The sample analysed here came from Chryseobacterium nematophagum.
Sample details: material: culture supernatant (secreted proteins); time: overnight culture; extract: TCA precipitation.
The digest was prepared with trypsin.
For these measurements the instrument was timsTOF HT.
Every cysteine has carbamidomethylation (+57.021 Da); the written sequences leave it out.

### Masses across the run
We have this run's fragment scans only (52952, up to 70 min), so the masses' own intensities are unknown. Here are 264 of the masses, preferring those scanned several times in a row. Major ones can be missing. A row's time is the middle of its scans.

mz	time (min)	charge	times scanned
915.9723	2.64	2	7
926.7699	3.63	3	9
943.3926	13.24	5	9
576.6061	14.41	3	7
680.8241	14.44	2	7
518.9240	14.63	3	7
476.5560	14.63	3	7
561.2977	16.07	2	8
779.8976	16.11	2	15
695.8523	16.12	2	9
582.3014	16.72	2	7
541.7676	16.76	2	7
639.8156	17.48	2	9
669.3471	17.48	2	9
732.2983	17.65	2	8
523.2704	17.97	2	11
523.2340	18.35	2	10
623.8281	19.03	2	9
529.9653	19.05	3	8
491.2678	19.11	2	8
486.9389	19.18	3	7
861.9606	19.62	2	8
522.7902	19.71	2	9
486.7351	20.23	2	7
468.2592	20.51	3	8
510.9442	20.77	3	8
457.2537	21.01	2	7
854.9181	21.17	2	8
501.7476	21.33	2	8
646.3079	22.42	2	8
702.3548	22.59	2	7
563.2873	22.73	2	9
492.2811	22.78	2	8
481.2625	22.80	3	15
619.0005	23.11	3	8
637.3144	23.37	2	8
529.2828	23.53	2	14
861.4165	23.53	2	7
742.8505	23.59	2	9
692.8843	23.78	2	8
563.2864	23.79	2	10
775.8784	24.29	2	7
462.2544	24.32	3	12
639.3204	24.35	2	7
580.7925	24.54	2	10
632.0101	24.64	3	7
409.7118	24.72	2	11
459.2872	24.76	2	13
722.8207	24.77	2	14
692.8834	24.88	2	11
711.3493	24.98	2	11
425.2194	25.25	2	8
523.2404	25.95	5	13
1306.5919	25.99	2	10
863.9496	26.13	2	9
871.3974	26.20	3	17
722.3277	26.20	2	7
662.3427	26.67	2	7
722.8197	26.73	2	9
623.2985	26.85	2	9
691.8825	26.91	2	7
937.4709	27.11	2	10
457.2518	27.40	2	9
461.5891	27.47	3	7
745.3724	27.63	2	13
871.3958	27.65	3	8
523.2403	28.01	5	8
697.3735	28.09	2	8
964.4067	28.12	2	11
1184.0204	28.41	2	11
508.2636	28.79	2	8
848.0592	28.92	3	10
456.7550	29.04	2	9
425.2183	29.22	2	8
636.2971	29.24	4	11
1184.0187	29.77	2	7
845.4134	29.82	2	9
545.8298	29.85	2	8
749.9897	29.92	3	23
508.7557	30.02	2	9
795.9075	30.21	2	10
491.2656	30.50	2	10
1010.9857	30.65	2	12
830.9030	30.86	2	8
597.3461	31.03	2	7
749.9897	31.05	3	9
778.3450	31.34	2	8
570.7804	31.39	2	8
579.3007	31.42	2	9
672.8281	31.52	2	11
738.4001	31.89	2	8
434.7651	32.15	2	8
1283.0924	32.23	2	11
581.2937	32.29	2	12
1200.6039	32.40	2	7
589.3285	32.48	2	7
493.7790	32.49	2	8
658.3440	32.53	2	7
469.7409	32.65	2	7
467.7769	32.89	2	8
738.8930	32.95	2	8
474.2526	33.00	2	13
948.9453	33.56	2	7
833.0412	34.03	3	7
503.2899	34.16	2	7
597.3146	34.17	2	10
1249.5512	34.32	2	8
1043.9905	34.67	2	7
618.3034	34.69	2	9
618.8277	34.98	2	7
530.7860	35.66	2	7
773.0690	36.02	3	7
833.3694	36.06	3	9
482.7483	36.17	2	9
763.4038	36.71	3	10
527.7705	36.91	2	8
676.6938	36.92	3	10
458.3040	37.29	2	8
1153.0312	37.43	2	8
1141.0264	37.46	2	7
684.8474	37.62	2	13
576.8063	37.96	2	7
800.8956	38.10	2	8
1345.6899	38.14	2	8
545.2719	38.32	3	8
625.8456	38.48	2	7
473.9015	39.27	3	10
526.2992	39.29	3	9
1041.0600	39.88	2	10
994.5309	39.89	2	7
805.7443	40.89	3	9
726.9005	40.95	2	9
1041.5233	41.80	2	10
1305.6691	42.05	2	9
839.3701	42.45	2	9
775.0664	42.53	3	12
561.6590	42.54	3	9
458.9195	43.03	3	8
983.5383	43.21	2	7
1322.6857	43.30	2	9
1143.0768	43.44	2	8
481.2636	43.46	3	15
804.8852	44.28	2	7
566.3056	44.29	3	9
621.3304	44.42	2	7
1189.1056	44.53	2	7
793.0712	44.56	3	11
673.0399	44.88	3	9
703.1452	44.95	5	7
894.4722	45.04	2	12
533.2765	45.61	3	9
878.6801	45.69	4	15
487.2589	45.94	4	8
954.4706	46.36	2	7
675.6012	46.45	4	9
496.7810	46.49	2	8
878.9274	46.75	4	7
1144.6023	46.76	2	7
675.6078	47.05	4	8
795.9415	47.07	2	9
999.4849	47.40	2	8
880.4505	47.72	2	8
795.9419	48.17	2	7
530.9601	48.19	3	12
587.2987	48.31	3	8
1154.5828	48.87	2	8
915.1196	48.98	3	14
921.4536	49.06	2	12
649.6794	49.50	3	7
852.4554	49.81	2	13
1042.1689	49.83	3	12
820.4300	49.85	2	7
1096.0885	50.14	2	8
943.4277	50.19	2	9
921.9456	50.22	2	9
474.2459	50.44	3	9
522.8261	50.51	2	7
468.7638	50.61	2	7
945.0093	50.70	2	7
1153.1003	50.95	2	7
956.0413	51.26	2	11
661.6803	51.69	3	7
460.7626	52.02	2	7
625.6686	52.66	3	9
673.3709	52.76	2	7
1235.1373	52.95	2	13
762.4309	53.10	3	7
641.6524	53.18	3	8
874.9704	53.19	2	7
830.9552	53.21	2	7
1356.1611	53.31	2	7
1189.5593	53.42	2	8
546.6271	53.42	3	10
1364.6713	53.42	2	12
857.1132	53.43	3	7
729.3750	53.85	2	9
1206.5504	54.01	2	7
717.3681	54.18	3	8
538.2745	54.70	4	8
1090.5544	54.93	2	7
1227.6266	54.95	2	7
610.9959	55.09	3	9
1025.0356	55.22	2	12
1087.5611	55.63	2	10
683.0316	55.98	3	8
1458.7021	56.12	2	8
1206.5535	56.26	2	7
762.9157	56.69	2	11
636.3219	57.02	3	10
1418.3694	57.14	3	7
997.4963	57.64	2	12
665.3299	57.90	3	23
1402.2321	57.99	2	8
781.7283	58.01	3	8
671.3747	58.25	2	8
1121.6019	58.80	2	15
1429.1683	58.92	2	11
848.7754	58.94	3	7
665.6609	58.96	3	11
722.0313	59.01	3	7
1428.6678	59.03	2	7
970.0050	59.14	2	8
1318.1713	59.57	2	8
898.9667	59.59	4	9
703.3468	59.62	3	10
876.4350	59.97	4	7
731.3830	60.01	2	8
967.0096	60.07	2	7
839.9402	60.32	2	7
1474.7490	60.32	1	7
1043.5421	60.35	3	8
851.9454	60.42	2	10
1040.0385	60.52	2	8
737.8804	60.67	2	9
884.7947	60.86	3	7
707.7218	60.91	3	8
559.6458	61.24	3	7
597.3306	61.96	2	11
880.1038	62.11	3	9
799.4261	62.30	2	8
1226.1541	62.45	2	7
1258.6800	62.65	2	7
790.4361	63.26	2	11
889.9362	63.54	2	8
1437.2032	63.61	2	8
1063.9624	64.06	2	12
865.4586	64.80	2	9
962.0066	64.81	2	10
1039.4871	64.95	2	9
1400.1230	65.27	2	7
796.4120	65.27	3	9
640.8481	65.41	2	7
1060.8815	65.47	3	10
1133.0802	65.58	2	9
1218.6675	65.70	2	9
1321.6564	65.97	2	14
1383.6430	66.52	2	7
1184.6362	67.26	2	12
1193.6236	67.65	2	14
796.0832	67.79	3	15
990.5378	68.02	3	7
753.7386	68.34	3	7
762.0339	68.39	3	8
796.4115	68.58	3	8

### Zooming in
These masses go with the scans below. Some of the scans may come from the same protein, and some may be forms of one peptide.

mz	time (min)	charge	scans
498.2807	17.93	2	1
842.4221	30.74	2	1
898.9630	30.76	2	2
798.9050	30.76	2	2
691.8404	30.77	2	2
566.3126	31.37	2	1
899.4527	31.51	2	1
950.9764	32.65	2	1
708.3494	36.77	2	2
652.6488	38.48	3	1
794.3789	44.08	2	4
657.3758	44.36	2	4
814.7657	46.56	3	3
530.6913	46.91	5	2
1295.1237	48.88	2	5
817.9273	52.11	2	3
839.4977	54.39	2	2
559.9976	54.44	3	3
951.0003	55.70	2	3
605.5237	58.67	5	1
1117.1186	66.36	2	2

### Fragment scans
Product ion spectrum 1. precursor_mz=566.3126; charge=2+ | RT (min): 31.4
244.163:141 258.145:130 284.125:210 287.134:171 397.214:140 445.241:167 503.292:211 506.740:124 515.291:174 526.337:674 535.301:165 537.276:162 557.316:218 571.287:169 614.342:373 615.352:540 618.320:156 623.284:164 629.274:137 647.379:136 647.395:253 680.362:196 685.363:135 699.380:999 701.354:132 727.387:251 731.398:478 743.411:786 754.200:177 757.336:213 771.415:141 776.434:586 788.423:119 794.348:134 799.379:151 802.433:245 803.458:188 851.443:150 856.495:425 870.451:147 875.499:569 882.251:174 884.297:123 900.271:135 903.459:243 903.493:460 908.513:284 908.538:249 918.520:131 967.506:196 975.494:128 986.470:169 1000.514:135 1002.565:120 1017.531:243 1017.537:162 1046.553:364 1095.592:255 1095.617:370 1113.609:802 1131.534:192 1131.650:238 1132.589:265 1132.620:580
Shortlist:
1. QFIQGISNPK 99%
Peak identities: y2 244.16, y4 445.24, prec-H2O++ 557.32, y6 615.35, y7 743.41, y8 856.50, b8-H2O 870.45, b9-H2O 967.51

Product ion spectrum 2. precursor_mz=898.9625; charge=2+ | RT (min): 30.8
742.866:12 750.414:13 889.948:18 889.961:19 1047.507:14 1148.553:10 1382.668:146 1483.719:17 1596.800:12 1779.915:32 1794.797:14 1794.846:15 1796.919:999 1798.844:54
Shortlist:
1. ISLTPHTGASTLEAQDR 90%
Peak identities: b7 750.41, prec-H2O++ 889.96, y10 1047.51, y11 1148.55, y13 1382.67, y14 1483.72, y15 1596.80, prec 1796.92

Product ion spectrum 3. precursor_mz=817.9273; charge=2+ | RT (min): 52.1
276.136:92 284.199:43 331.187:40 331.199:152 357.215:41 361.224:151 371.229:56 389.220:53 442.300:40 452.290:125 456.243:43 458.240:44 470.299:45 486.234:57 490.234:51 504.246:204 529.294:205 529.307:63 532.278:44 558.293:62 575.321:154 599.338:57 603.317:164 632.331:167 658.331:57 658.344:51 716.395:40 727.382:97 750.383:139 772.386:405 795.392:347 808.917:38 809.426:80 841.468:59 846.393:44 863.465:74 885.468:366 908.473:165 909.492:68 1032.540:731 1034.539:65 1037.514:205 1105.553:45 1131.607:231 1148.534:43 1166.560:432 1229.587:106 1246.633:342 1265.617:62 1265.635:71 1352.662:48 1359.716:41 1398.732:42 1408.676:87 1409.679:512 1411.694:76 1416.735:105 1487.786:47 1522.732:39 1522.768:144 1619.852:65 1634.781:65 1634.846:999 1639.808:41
Shortlist:
1. FAGLDVFINEPTPSK 99%
Peak identities: b3 276.14, y3 331.20, a4 361.22, b4 389.22, b5-H2O 486.23, b5 504.25, y5 529.29, a6 575.32, b6 603.32, y6 658.34, b7 750.38, y7 772.39, prec-H2O++ 808.92, b8 863.47, y8 885.47, y9 1032.54, y10 1131.61, y11 1246.63, y12 1359.72, y13-H2O 1398.73, y13 1416.74, y14 1487.79, prec 1634.85
Likely co-fragmented peptide: IIGSVEELYNEIEK (2+), giving b3 284.20, b4 371.23, b5 470.30, b6 599.34, y5 632.33, y6 795.39, b8 841.47, y7 908.47, y8 1037.51, y9 1166.56, y10 1265.64, y11 1352.66, y12 1409.68, y13 1522.77

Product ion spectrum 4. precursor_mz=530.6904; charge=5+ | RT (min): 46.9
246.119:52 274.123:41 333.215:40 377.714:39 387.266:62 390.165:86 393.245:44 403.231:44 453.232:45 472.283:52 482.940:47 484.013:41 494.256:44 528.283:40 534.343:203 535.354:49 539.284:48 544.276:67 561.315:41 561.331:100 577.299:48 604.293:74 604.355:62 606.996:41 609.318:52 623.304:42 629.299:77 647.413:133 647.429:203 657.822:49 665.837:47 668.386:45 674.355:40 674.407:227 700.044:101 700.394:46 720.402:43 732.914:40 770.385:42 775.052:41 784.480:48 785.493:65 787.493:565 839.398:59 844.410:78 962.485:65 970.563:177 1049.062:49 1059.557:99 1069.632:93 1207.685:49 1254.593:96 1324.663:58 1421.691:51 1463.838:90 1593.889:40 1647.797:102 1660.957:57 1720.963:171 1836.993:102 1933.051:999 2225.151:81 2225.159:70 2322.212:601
Shortlist:
1. ITLPEYPDKEKEHVWHLFVIR 99%
Peak identities: y3 387.27, int(PEY) 390.17, y4 534.34, y5 647.43, y6 784.48, y7 970.56, y8 1069.63, y11 1463.84, y13 1720.96, y15 1933.05, y17 2225.15, y18 2322.21

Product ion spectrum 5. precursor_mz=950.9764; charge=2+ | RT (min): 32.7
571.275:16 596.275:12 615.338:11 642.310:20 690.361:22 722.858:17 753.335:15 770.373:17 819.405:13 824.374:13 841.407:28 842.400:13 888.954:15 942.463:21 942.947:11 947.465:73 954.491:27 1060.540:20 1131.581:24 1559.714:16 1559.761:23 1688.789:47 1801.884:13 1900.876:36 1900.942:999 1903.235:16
Shortlist:
1. VIEDNAQAIGAEWNDKK 99%
Peak identities: b5 571.28, b6 642.31, y5 690.36, y13++ 722.86, b7-NH3 753.34, b7 770.37, y6 819.41, b8-NH3 824.37, b8 841.41, prec-NH3++ 942.46, y8 947.47, b9 954.49, y9 1060.54, y10 1131.58, y14 1559.76, y15 1688.79, y16 1801.88, prec 1900.94

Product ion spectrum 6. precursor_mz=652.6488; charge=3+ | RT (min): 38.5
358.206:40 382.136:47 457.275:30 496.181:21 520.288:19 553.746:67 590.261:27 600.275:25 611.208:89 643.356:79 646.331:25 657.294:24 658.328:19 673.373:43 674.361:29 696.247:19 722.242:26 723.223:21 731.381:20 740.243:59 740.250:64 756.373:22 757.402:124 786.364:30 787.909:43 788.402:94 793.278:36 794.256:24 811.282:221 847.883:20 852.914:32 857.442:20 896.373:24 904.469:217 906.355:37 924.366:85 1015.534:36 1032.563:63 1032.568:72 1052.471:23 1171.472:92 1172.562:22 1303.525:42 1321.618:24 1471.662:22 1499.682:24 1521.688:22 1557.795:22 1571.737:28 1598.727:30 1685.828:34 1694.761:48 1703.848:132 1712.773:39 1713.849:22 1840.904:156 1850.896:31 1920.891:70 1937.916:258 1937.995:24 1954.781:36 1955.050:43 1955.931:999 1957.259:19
Shortlist:
1. DHENDEAIKFNWVNPK 99%
Peak identities: y3 358.21, b3 382.14, y4 457.28, b4 496.18, b10++ 600.28, b5 611.21, y5 643.36, b11++ 657.29, y11++ 673.37, b6-H2O 722.24, b6-NH3 723.22, b6 740.25, y6 757.40, y13++ 787.91, b7-H2O 793.28, b7-NH3 794.26, b7 811.28, b14-H2O++ 847.88, a8 896.37, y7 904.47, b8-H2O 906.36, b8 924.37, y8-NH3 1015.53, y8 1032.56, b9 1052.47, a12 1471.66, b12 1499.68, y13-NH3 1557.80, b13 1598.73, y14-H2O 1685.83, b14-H2O 1694.76, y14 1703.85, b14 1712.77, y15 1840.90, prec 1955.93

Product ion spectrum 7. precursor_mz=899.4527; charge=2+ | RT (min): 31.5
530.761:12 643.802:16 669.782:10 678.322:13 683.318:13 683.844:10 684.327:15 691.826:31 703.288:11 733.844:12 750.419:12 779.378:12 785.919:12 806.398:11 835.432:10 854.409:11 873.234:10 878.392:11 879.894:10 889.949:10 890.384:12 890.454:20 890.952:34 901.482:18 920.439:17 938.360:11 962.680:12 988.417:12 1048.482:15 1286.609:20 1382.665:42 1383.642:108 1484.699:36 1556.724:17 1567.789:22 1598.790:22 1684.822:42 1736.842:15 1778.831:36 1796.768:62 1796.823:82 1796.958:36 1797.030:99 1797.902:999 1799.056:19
Relative to scan 2, the neutral mass is about 0.98 Da heavier. Recurring here: scan 2's b7. Shifted by that mass: scan 2's y10 to 1048.48, y13 to 1383.64, y14 to 1484.70.
Shortlist:
1. ISLTPHTGASTLEAQ[Deamidated]DR 65%
2. other 35%
Peak identities: y12++ 643.80, y13-H2O++ 683.32, y14-H2O++ 733.84, b7 750.42, prec-H2O++ 890.45, prec-NH3++ 890.95, y8 920.44, y10 1048.48, y12 1286.61, y13 1383.64, y14 1484.70, y16 1684.82, prec 1797.90

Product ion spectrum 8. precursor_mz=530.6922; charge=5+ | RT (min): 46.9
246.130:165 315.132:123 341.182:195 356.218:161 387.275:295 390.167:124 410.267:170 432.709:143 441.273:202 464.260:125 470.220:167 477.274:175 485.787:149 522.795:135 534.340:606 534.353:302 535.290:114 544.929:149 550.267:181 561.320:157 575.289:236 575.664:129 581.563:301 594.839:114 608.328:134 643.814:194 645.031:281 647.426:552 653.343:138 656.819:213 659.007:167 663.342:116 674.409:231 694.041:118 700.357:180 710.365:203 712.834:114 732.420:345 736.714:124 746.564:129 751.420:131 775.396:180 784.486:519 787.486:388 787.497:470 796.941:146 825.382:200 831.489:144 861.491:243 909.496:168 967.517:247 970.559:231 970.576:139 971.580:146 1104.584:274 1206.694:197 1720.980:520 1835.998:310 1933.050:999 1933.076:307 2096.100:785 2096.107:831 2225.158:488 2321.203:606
The same precursor as scan 4 and at about the same time. The peaks in common include scan 4's y3, y4, y5, y6, y7, y13, y15 and y17.
Shortlist:
1. ITLPEYPDKEKEHVWHLFVIR 99%
Peak identities: int(PDK) 341.18, y3 387.28, int(PEY) 390.17, y7-NH3++ 477.27, y7++ 485.79, y4 534.34, y5 647.43, y11++ 732.42, y6 784.49, y12++ 796.94, y14-H2O++ 909.50, y7 970.56, y9 1206.69, y13 1720.98, y14 1836.00, y15 1933.05, y16 2096.11, y17 2225.16

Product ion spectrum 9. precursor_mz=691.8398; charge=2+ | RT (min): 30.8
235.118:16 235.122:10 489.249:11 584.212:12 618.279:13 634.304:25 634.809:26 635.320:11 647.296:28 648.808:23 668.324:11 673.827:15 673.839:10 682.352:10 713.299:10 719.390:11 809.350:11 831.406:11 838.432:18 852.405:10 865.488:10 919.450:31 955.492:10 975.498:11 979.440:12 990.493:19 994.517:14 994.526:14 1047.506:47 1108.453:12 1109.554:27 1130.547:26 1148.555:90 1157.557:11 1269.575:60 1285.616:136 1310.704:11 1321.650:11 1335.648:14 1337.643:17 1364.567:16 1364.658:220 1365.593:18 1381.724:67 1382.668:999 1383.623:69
Shortlist:
1. PHTGASTLEAQDR 99%
Peak identities: b2 235.12, y4 489.25, y5 618.28, b7-H2O 634.30, y12-NH3++ 634.81, y8 919.45, y9 990.49, y10 1047.51, y11-H2O 1130.55, y11 1148.56, y12 1285.62, prec 1382.67

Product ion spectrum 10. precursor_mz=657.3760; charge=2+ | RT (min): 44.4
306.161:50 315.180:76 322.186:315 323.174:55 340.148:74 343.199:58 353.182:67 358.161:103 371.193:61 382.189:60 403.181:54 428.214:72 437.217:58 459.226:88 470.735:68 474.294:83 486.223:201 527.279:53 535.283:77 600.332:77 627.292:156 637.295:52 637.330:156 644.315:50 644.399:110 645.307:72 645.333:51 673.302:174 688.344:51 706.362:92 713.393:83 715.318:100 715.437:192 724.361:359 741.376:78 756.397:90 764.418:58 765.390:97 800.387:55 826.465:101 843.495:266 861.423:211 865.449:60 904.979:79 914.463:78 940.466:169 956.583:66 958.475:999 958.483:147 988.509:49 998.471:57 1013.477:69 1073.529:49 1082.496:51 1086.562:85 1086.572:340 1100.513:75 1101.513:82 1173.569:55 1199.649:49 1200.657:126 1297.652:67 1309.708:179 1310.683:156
Shortlist:
1. LDEIQAAVLDVK 99%
Peak identities: b3-H2O 340.15, y3-H2O 343.20, int(EIQ-H2O) 353.18, b3 358.16, int(EIQ) 371.19, y4 474.29, int(DEIQ) 486.22, y6 644.40, y7 715.44, b7 741.38, y8-NH3 826.47, y8 843.50, y9 956.58, y11 1200.66

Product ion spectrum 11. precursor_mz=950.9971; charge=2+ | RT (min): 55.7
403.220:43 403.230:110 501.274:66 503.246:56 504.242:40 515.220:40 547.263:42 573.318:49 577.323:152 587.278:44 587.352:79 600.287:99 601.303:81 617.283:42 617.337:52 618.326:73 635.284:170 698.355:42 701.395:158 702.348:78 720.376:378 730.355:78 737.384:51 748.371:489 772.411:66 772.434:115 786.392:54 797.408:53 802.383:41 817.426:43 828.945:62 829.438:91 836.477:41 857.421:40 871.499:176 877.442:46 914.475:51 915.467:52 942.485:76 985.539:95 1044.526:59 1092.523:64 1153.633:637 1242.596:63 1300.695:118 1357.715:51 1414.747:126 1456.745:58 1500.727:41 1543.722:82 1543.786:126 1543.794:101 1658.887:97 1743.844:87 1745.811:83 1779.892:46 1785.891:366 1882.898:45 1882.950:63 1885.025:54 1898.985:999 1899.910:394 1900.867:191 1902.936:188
Shortlist:
1. IMLEGGFPANVANAIEVR 99%
Peak identities: y3 403.23, y11++ 577.32, y5 587.35, b6 601.30, y6 701.40, a7 720.38, b7-H2O 730.36, b7 748.37, y7 772.43, y16++ 828.95, y8 871.50, prec-NH3++ 942.49, y9 985.54, y11 1153.63, y12 1300.70, y13 1357.72, y14 1414.75, y15 1543.79

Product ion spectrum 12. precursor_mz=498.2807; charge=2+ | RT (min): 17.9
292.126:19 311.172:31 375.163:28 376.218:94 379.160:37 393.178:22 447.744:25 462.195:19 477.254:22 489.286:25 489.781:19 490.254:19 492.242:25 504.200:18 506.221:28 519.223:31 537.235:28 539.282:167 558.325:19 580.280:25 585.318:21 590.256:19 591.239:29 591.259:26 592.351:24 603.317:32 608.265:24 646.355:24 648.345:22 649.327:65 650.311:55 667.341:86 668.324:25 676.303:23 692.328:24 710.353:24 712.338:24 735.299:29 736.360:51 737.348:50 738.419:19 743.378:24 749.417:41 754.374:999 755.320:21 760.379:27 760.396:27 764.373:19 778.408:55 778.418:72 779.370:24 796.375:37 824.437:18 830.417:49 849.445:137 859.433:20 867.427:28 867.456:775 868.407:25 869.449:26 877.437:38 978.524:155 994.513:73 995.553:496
Shortlist:
1. KLSQYTGAK 99%
Peak identities: y4 376.22, int(SQY) 379.16, int(QYT) 393.18, int(LSQY) 492.24, y5 539.28, b5-NH3 603.32, y6-H2O 649.33, y6-NH3 650.31, y6 667.34, y7-H2O 736.36, y7-NH3 737.35, y7 754.37, b7-H2O 760.40, b7 778.41, b8 849.45, y8 867.46, prec 995.55

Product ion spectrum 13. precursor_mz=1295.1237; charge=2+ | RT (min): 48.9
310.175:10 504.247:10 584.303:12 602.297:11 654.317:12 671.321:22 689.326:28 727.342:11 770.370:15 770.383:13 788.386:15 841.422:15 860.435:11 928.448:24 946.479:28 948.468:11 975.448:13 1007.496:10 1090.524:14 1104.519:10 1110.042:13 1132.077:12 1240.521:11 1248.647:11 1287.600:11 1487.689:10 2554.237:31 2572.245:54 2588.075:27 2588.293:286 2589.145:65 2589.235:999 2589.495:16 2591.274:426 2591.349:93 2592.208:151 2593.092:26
Shortlist:
1. TWSSNLVASPSENIQFTGATGMYK 90%
Peak identities: y2 310.18, b6-H2O 671.32, b6 689.33, y7 727.34, b7-H2O 770.38, b7 788.39, b8-H2O 841.42, b9-H2O 928.45, b9 946.48, y9 975.45, y19++ 1007.50, prec 2589.24

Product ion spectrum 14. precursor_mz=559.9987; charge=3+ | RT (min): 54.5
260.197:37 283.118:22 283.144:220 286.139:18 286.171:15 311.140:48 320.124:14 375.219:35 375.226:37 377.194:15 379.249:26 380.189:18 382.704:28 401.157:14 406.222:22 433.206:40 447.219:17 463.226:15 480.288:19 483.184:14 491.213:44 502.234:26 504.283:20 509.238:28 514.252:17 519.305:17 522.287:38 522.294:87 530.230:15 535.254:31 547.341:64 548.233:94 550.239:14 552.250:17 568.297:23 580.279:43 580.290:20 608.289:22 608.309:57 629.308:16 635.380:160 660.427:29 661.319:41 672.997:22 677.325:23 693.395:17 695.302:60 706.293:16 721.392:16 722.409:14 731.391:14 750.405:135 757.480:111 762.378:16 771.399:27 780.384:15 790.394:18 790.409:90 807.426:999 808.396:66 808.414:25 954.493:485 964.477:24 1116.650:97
Shortlist:
1. IHEEVLSLPISSIIK 90%
Peak identities: y2 260.20, y7++ 379.25, b3 380.19, b4 509.24, y5 547.34, b5 608.31, y6 660.43, a6 693.40, b6 721.39, y7 757.48, b7-H2O 790.41, b7 808.41
Likely co-fragmented peptide: YFGDLFDLK (2+), giving b2 311.14, y3 375.23, b4 483.18, y4 522.29, y5 635.38, y6 750.41, y7 807.43, y8 954.49

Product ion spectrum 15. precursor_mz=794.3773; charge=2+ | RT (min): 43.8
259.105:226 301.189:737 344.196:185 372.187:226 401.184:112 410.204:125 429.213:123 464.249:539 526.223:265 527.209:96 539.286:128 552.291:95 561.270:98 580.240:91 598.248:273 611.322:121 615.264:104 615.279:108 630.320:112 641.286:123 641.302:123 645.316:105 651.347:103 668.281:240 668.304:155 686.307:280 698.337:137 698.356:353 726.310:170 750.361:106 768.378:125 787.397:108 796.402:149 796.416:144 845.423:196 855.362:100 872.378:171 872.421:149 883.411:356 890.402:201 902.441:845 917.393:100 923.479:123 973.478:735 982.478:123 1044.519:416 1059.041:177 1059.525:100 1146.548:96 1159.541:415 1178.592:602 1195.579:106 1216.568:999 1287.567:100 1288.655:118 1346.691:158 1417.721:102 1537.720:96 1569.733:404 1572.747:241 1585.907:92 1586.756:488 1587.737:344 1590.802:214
Shortlist:
1. SGNLGDAAGFSFYPGK 99%
Peak identities: b3 259.11, y3 301.19, a4 344.20, b4 372.19, b5 429.21, y4 464.25, b6-H2O 526.22, b6-NH3 527.21, b7-NH3 598.25, y5 611.32, b7 615.28, b8-H2O 668.30, b8 686.31, y6 698.36, b9-NH3 726.31, y7 845.42, b10-H2O 872.38, b10 890.40, y8 902.44, y9 973.48, y10 1044.52, y11 1159.54, y12 1216.57, b13 1287.57

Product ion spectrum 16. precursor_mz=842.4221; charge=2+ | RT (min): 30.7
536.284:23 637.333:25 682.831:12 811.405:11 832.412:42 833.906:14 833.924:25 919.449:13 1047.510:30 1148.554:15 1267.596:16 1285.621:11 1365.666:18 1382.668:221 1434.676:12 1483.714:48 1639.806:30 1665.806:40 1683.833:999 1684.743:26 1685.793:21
Relative to scan 2, this peptide measures about 113.08 Da lighter. Recurring here: that scan's y10, y11, y13 and y14. Moved by the same mass: that scan's b7 to 637.33 (b6 here).
Shortlist:
1. SLTPHTGASTLEAQDR 90%
Peak identities: b5 536.28, b6 637.33, y13-H2O++ 682.83, y7 832.41, prec-NH3++ 833.91, y8 919.45, y10 1047.51, y11 1148.55, y12-H2O 1267.60, y12 1285.62, y13 1382.67, y14 1483.71, prec 1683.83

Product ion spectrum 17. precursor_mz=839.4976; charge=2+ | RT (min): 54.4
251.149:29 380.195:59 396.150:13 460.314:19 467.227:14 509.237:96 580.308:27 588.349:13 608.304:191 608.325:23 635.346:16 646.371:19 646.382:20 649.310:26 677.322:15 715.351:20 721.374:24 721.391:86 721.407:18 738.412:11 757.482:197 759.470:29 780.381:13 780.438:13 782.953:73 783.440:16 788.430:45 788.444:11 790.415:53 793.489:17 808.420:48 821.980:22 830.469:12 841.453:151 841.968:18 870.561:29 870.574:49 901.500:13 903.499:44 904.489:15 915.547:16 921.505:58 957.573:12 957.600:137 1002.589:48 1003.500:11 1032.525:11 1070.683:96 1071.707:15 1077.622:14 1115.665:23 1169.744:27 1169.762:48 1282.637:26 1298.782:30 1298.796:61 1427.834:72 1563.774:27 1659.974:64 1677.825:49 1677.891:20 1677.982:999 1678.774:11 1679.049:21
Same neutral mass as scan 14, at another charge and at about the same time. The peaks in common include that scan's b3, b4, b5, b6, b7 and y7.
Shortlist:
1. IHEEVLSLPISSIIK 99%
Peak identities: b2 251.15, b3 380.20, int(HEE) 396.15, y4 460.31, b4 509.24, a5 580.31, b5 608.30, b6 721.39, y7 757.48, y14++ 782.95, b7-H2O 790.42, b7 808.42, y8 870.56, b8-H2O 903.50, b8 921.51, y9 957.60, y10 1070.68, y11 1169.74, y12 1298.80, y13 1427.83, prec 1677.98

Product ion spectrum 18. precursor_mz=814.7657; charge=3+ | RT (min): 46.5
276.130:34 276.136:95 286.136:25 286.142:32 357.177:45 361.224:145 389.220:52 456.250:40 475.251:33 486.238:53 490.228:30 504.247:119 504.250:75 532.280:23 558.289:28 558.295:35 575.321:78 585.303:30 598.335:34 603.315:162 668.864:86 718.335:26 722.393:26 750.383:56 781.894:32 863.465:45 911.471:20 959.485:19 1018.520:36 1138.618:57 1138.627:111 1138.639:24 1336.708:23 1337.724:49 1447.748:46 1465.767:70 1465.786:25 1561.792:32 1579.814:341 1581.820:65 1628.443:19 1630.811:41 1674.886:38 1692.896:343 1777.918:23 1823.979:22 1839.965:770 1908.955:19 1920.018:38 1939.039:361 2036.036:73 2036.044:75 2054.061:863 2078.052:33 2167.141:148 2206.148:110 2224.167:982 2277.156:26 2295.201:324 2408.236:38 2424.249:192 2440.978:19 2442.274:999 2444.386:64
Against scan 3, the neutral mass is about 807.44 Da heavier. Shared peaks include scan 3's b3, b4, b5, b6, b7 and b8. Moved by the same mass: that scan's y3 to 1138.62 (y10 here), y6 to 1465.77 (y13 here), y7 to 1579.81 (y14 here), y8 to 1692.90 (y15 here), y9 to 1839.97 (y16 here).
Shortlist:
1. FAGLDVFINEPTPSKEVLNHSK 99%
Peak identities: b3 276.14, int(GLD) 286.14, int(INE) 357.18, a4 361.22, b4 389.22, b5-H2O 486.24, b5 504.25, a6 575.32, b6-H2O 585.30, y5 598.34, b6 603.32, y12++ 668.86, a7 722.39, b7 750.38, y14-NH3++ 781.89, b8 863.47, y16-H2O++ 911.47, y18-H2O++ 1018.52, y10 1138.62, y13-H2O 1447.75, y13 1465.77, y14-H2O 1561.79, y14 1579.81, y15-H2O 1674.89, y15 1692.90, y16 1839.97, y17 1939.04, y18-H2O 2036.04, y18 2054.06, y19 2167.14, y20-H2O 2206.15, y20 2224.17, y21 2295.20, prec 2442.27

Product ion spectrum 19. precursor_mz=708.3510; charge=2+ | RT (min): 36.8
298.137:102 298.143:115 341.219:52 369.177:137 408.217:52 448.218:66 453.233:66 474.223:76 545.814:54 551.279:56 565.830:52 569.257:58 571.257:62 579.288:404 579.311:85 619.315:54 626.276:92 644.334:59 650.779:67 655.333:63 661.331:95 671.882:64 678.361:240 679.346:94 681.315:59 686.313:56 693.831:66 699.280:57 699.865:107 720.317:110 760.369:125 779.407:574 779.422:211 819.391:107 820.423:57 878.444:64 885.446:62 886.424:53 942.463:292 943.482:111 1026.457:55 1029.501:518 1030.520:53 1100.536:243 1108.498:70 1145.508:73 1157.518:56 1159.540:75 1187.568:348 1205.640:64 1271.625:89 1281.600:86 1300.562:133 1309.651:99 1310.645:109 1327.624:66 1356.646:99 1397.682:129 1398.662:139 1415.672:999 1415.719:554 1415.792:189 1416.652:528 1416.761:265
Shortlist:
1. DLSASYTVGNFNK 99%
Peak identities: b3-H2O 298.14, b4-H2O 369.18, y3 408.22, b5 474.22, y5 579.29, y6-NH3 661.33, y6 678.36, b7-H2O 720.32, y7 779.41, b8-H2O 819.39, y8 942.46, y9 1029.50, y10 1100.54, y11 1187.57, prec 1415.67

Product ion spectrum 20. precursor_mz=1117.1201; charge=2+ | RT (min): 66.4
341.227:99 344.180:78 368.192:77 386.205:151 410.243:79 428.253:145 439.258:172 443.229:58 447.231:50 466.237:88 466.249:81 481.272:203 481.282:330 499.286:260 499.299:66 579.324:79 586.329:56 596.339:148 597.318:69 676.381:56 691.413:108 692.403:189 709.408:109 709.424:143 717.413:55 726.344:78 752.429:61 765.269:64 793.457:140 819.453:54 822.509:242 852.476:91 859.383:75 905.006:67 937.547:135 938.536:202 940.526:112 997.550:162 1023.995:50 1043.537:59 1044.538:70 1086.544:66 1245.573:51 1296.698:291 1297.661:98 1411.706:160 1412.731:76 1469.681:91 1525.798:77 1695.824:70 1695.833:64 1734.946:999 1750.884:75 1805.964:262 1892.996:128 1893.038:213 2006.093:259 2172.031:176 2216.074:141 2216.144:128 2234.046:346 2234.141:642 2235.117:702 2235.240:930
Shortlist:
1. NLLSAPILDPTTGFTLIQYR 99%
Peak identities: b4-H2O 410.24, b4 428.25, int(PILD) 439.26, y3 466.24, b5-H2O 481.27, b5 499.29, y4 579.32, b6 596.34, b7-H2O 691.41, y5 692.40, b7 709.42, y6 793.46, y14++ 819.45, b8 822.51, b9 937.55, y7 940.53, y8 997.55, y11 1296.70, y12 1411.71, y15 1734.95, y16 1805.96, y17 1893.00, y18 2006.09

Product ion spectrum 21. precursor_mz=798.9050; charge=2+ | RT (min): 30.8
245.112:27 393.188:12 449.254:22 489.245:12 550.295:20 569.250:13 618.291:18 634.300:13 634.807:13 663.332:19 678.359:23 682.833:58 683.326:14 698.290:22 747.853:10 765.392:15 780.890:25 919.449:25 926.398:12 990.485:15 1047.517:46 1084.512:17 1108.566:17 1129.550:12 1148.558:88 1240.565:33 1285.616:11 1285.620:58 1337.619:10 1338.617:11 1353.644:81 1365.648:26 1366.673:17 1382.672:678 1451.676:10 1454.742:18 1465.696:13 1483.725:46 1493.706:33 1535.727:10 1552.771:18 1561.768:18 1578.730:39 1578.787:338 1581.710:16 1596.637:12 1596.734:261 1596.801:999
Against scan 16, the neutral mass is about 87.03 Da lighter. Recurring here: that scan's y8, y10, y11, y12, y13 and y14. Moved by the same mass: scan 16's b5 to 449.25 (b4 here), b6 to 550.30 (b5 here).
Shortlist:
1. LTPHTGASTLEAQDR 99%
Peak identities: int(PHTG) 393.19, b4 449.25, y4 489.25, b5 550.30, y5 618.29, y12-H2O++ 634.30, y12-NH3++ 634.81, b7 678.36, y13-H2O++ 682.83, y13-NH3++ 683.33, b8 765.39, y8 919.45, y9 990.49, y10 1047.52, b11 1108.57, y11 1148.56, y12 1285.62, y13-NH3 1365.65, y13 1382.67, y14-H2O 1465.70, y14 1483.73, prec 1596.80

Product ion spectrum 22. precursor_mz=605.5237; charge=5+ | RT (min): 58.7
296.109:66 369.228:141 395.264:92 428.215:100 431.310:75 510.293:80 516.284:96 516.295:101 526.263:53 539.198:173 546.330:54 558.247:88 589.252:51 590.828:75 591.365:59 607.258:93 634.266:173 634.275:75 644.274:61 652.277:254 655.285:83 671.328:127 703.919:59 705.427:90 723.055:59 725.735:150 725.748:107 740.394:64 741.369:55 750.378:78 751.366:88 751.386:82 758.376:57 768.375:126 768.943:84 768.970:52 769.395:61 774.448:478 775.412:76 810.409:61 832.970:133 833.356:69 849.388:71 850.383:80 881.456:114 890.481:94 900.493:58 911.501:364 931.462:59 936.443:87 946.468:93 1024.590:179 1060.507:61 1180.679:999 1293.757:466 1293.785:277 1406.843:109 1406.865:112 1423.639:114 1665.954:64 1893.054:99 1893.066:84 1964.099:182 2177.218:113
Shortlist:
1. LCYNTPTPIALDEELIGVIHLDDKKR 99%
Peak identities: int(PIAL) 395.26, y3 431.31, int(PIALD) 510.29, y4 546.33, b5-H2O 634.27, b5 652.28, y12++ 703.92, y6 774.45, y14++ 832.97, b7-NH3 833.36, b7 850.38, y15++ 890.48, y7 911.50, y8 1024.59, b9 1060.51, y10 1180.68, y11 1293.76, y12 1406.84, y16 1893.05, y17 1964.10

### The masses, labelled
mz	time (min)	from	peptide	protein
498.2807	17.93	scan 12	KLSQYTGAK	DegT/DnrJ/EryC1/StrS family aminotransferase (A0A3M7LEC1)
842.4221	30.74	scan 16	SLTPHTGASTLEAQDR	3-phosphoglycerate dehydrogenase (A0A3M7LE32)
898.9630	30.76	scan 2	ISLTPHTGASTLEAQDR	3-phosphoglycerate dehydrogenase (A0A3M7LE32)
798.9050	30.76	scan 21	LTPHTGASTLEAQDR	3-phosphoglycerate dehydrogenase (A0A3M7LE32)
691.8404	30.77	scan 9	PHTGASTLEAQDR	3-phosphoglycerate dehydrogenase (A0A3M7LE32)
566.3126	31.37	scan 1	QFIQGISNPK	DegT/DnrJ/EryC1/StrS family aminotransferase (A0A3M7LEC1)
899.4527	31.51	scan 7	ISLTPHTGASTLEAQ[Deamidated]DR (uncertain)	3-phosphoglycerate dehydrogenase (A0A3M7LE32), if the peptide is right
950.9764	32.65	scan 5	VIEDNAQAIGAEWNDKK	DegT/DnrJ/EryC1/StrS family aminotransferase (A0A3M7LEC1)
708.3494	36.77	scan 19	DLSASYTVGNFNK	SusF/SusE family outer membrane protein (A0A3M7LAJ1)
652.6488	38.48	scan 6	DHENDEAIKFNWVNPK	SusF/SusE family outer membrane protein (A0A3M7LAJ1)
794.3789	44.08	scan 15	SGNLGDAAGFSFYPGK	DegT/DnrJ/EryC1/StrS family aminotransferase (A0A3M7LEC1)
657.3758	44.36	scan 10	LDEIQAAVLDVK	DegT/DnrJ/EryC1/StrS family aminotransferase (A0A3M7LEC1)
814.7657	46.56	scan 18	FAGLDVFINEPTPSKEVLNHSK	3-phosphoglycerate dehydrogenase (A0A3M7LE32)
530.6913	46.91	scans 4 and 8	ITLPEYPDKEKEHVWHLFVIR	DegT/DnrJ/EryC1/StrS family aminotransferase (A0A3M7LEC1)
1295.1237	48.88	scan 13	TWSSNLVASPSENIQFTGATGMYK	SusF/SusE family outer membrane protein (A0A3M7LAJ1)
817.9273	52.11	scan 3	FAGLDVFINEPTPSK	3-phosphoglycerate dehydrogenase (A0A3M7LE32)
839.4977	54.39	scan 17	IHEEVLSLPISSIIK	DegT/DnrJ/EryC1/StrS family aminotransferase (A0A3M7LEC1)
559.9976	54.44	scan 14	IHEEVLSLPISSIIK	DegT/DnrJ/EryC1/StrS family aminotransferase (A0A3M7LEC1)
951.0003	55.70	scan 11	IMLEGGFPANVANAIEVR	SusF/SusE family outer membrane protein (A0A3M7LAJ1)
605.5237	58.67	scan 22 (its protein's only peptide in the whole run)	LCYNTPTPIALDEELIGVIHLDDKKR	O-succinylbenzoate synthase (A0A3M7TGV5) (rests on one peptide)
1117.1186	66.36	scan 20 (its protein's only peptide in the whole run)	NLLSAPILDPTTGFTLIQYR	Carboxypeptidase regulatory-like domain-containing protein (A0A3M7LF85) (rests on one peptide)

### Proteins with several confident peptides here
- Scans 1, 4, 5, 8, 10, 12, 14, 15 and 17: 7 peptides of DegT/DnrJ/EryC1/StrS family aminotransferase (D1632_03530, A0A3M7LEC1). These scans cover residues 43-51, 157-189, 234-245, 262-292 and 338-352 of its 367 residues.
- Scans 2, 3, 9, 16, 18 and 21: 6 peptides of 3-phosphoglycerate dehydrogenase (D1632_09050, A0A3M7LE32). These scans cover residues 265-303 of its 319 residues. Scan 7 may belong here too.
- Scans 6, 11, 13 and 19: 4 peptides of SusF/SusE family outer membrane protein (D1632_09155, A0A3M7LAJ1). These scans cover residues 49-64, 96-126 and 222-245 of its 368 residues.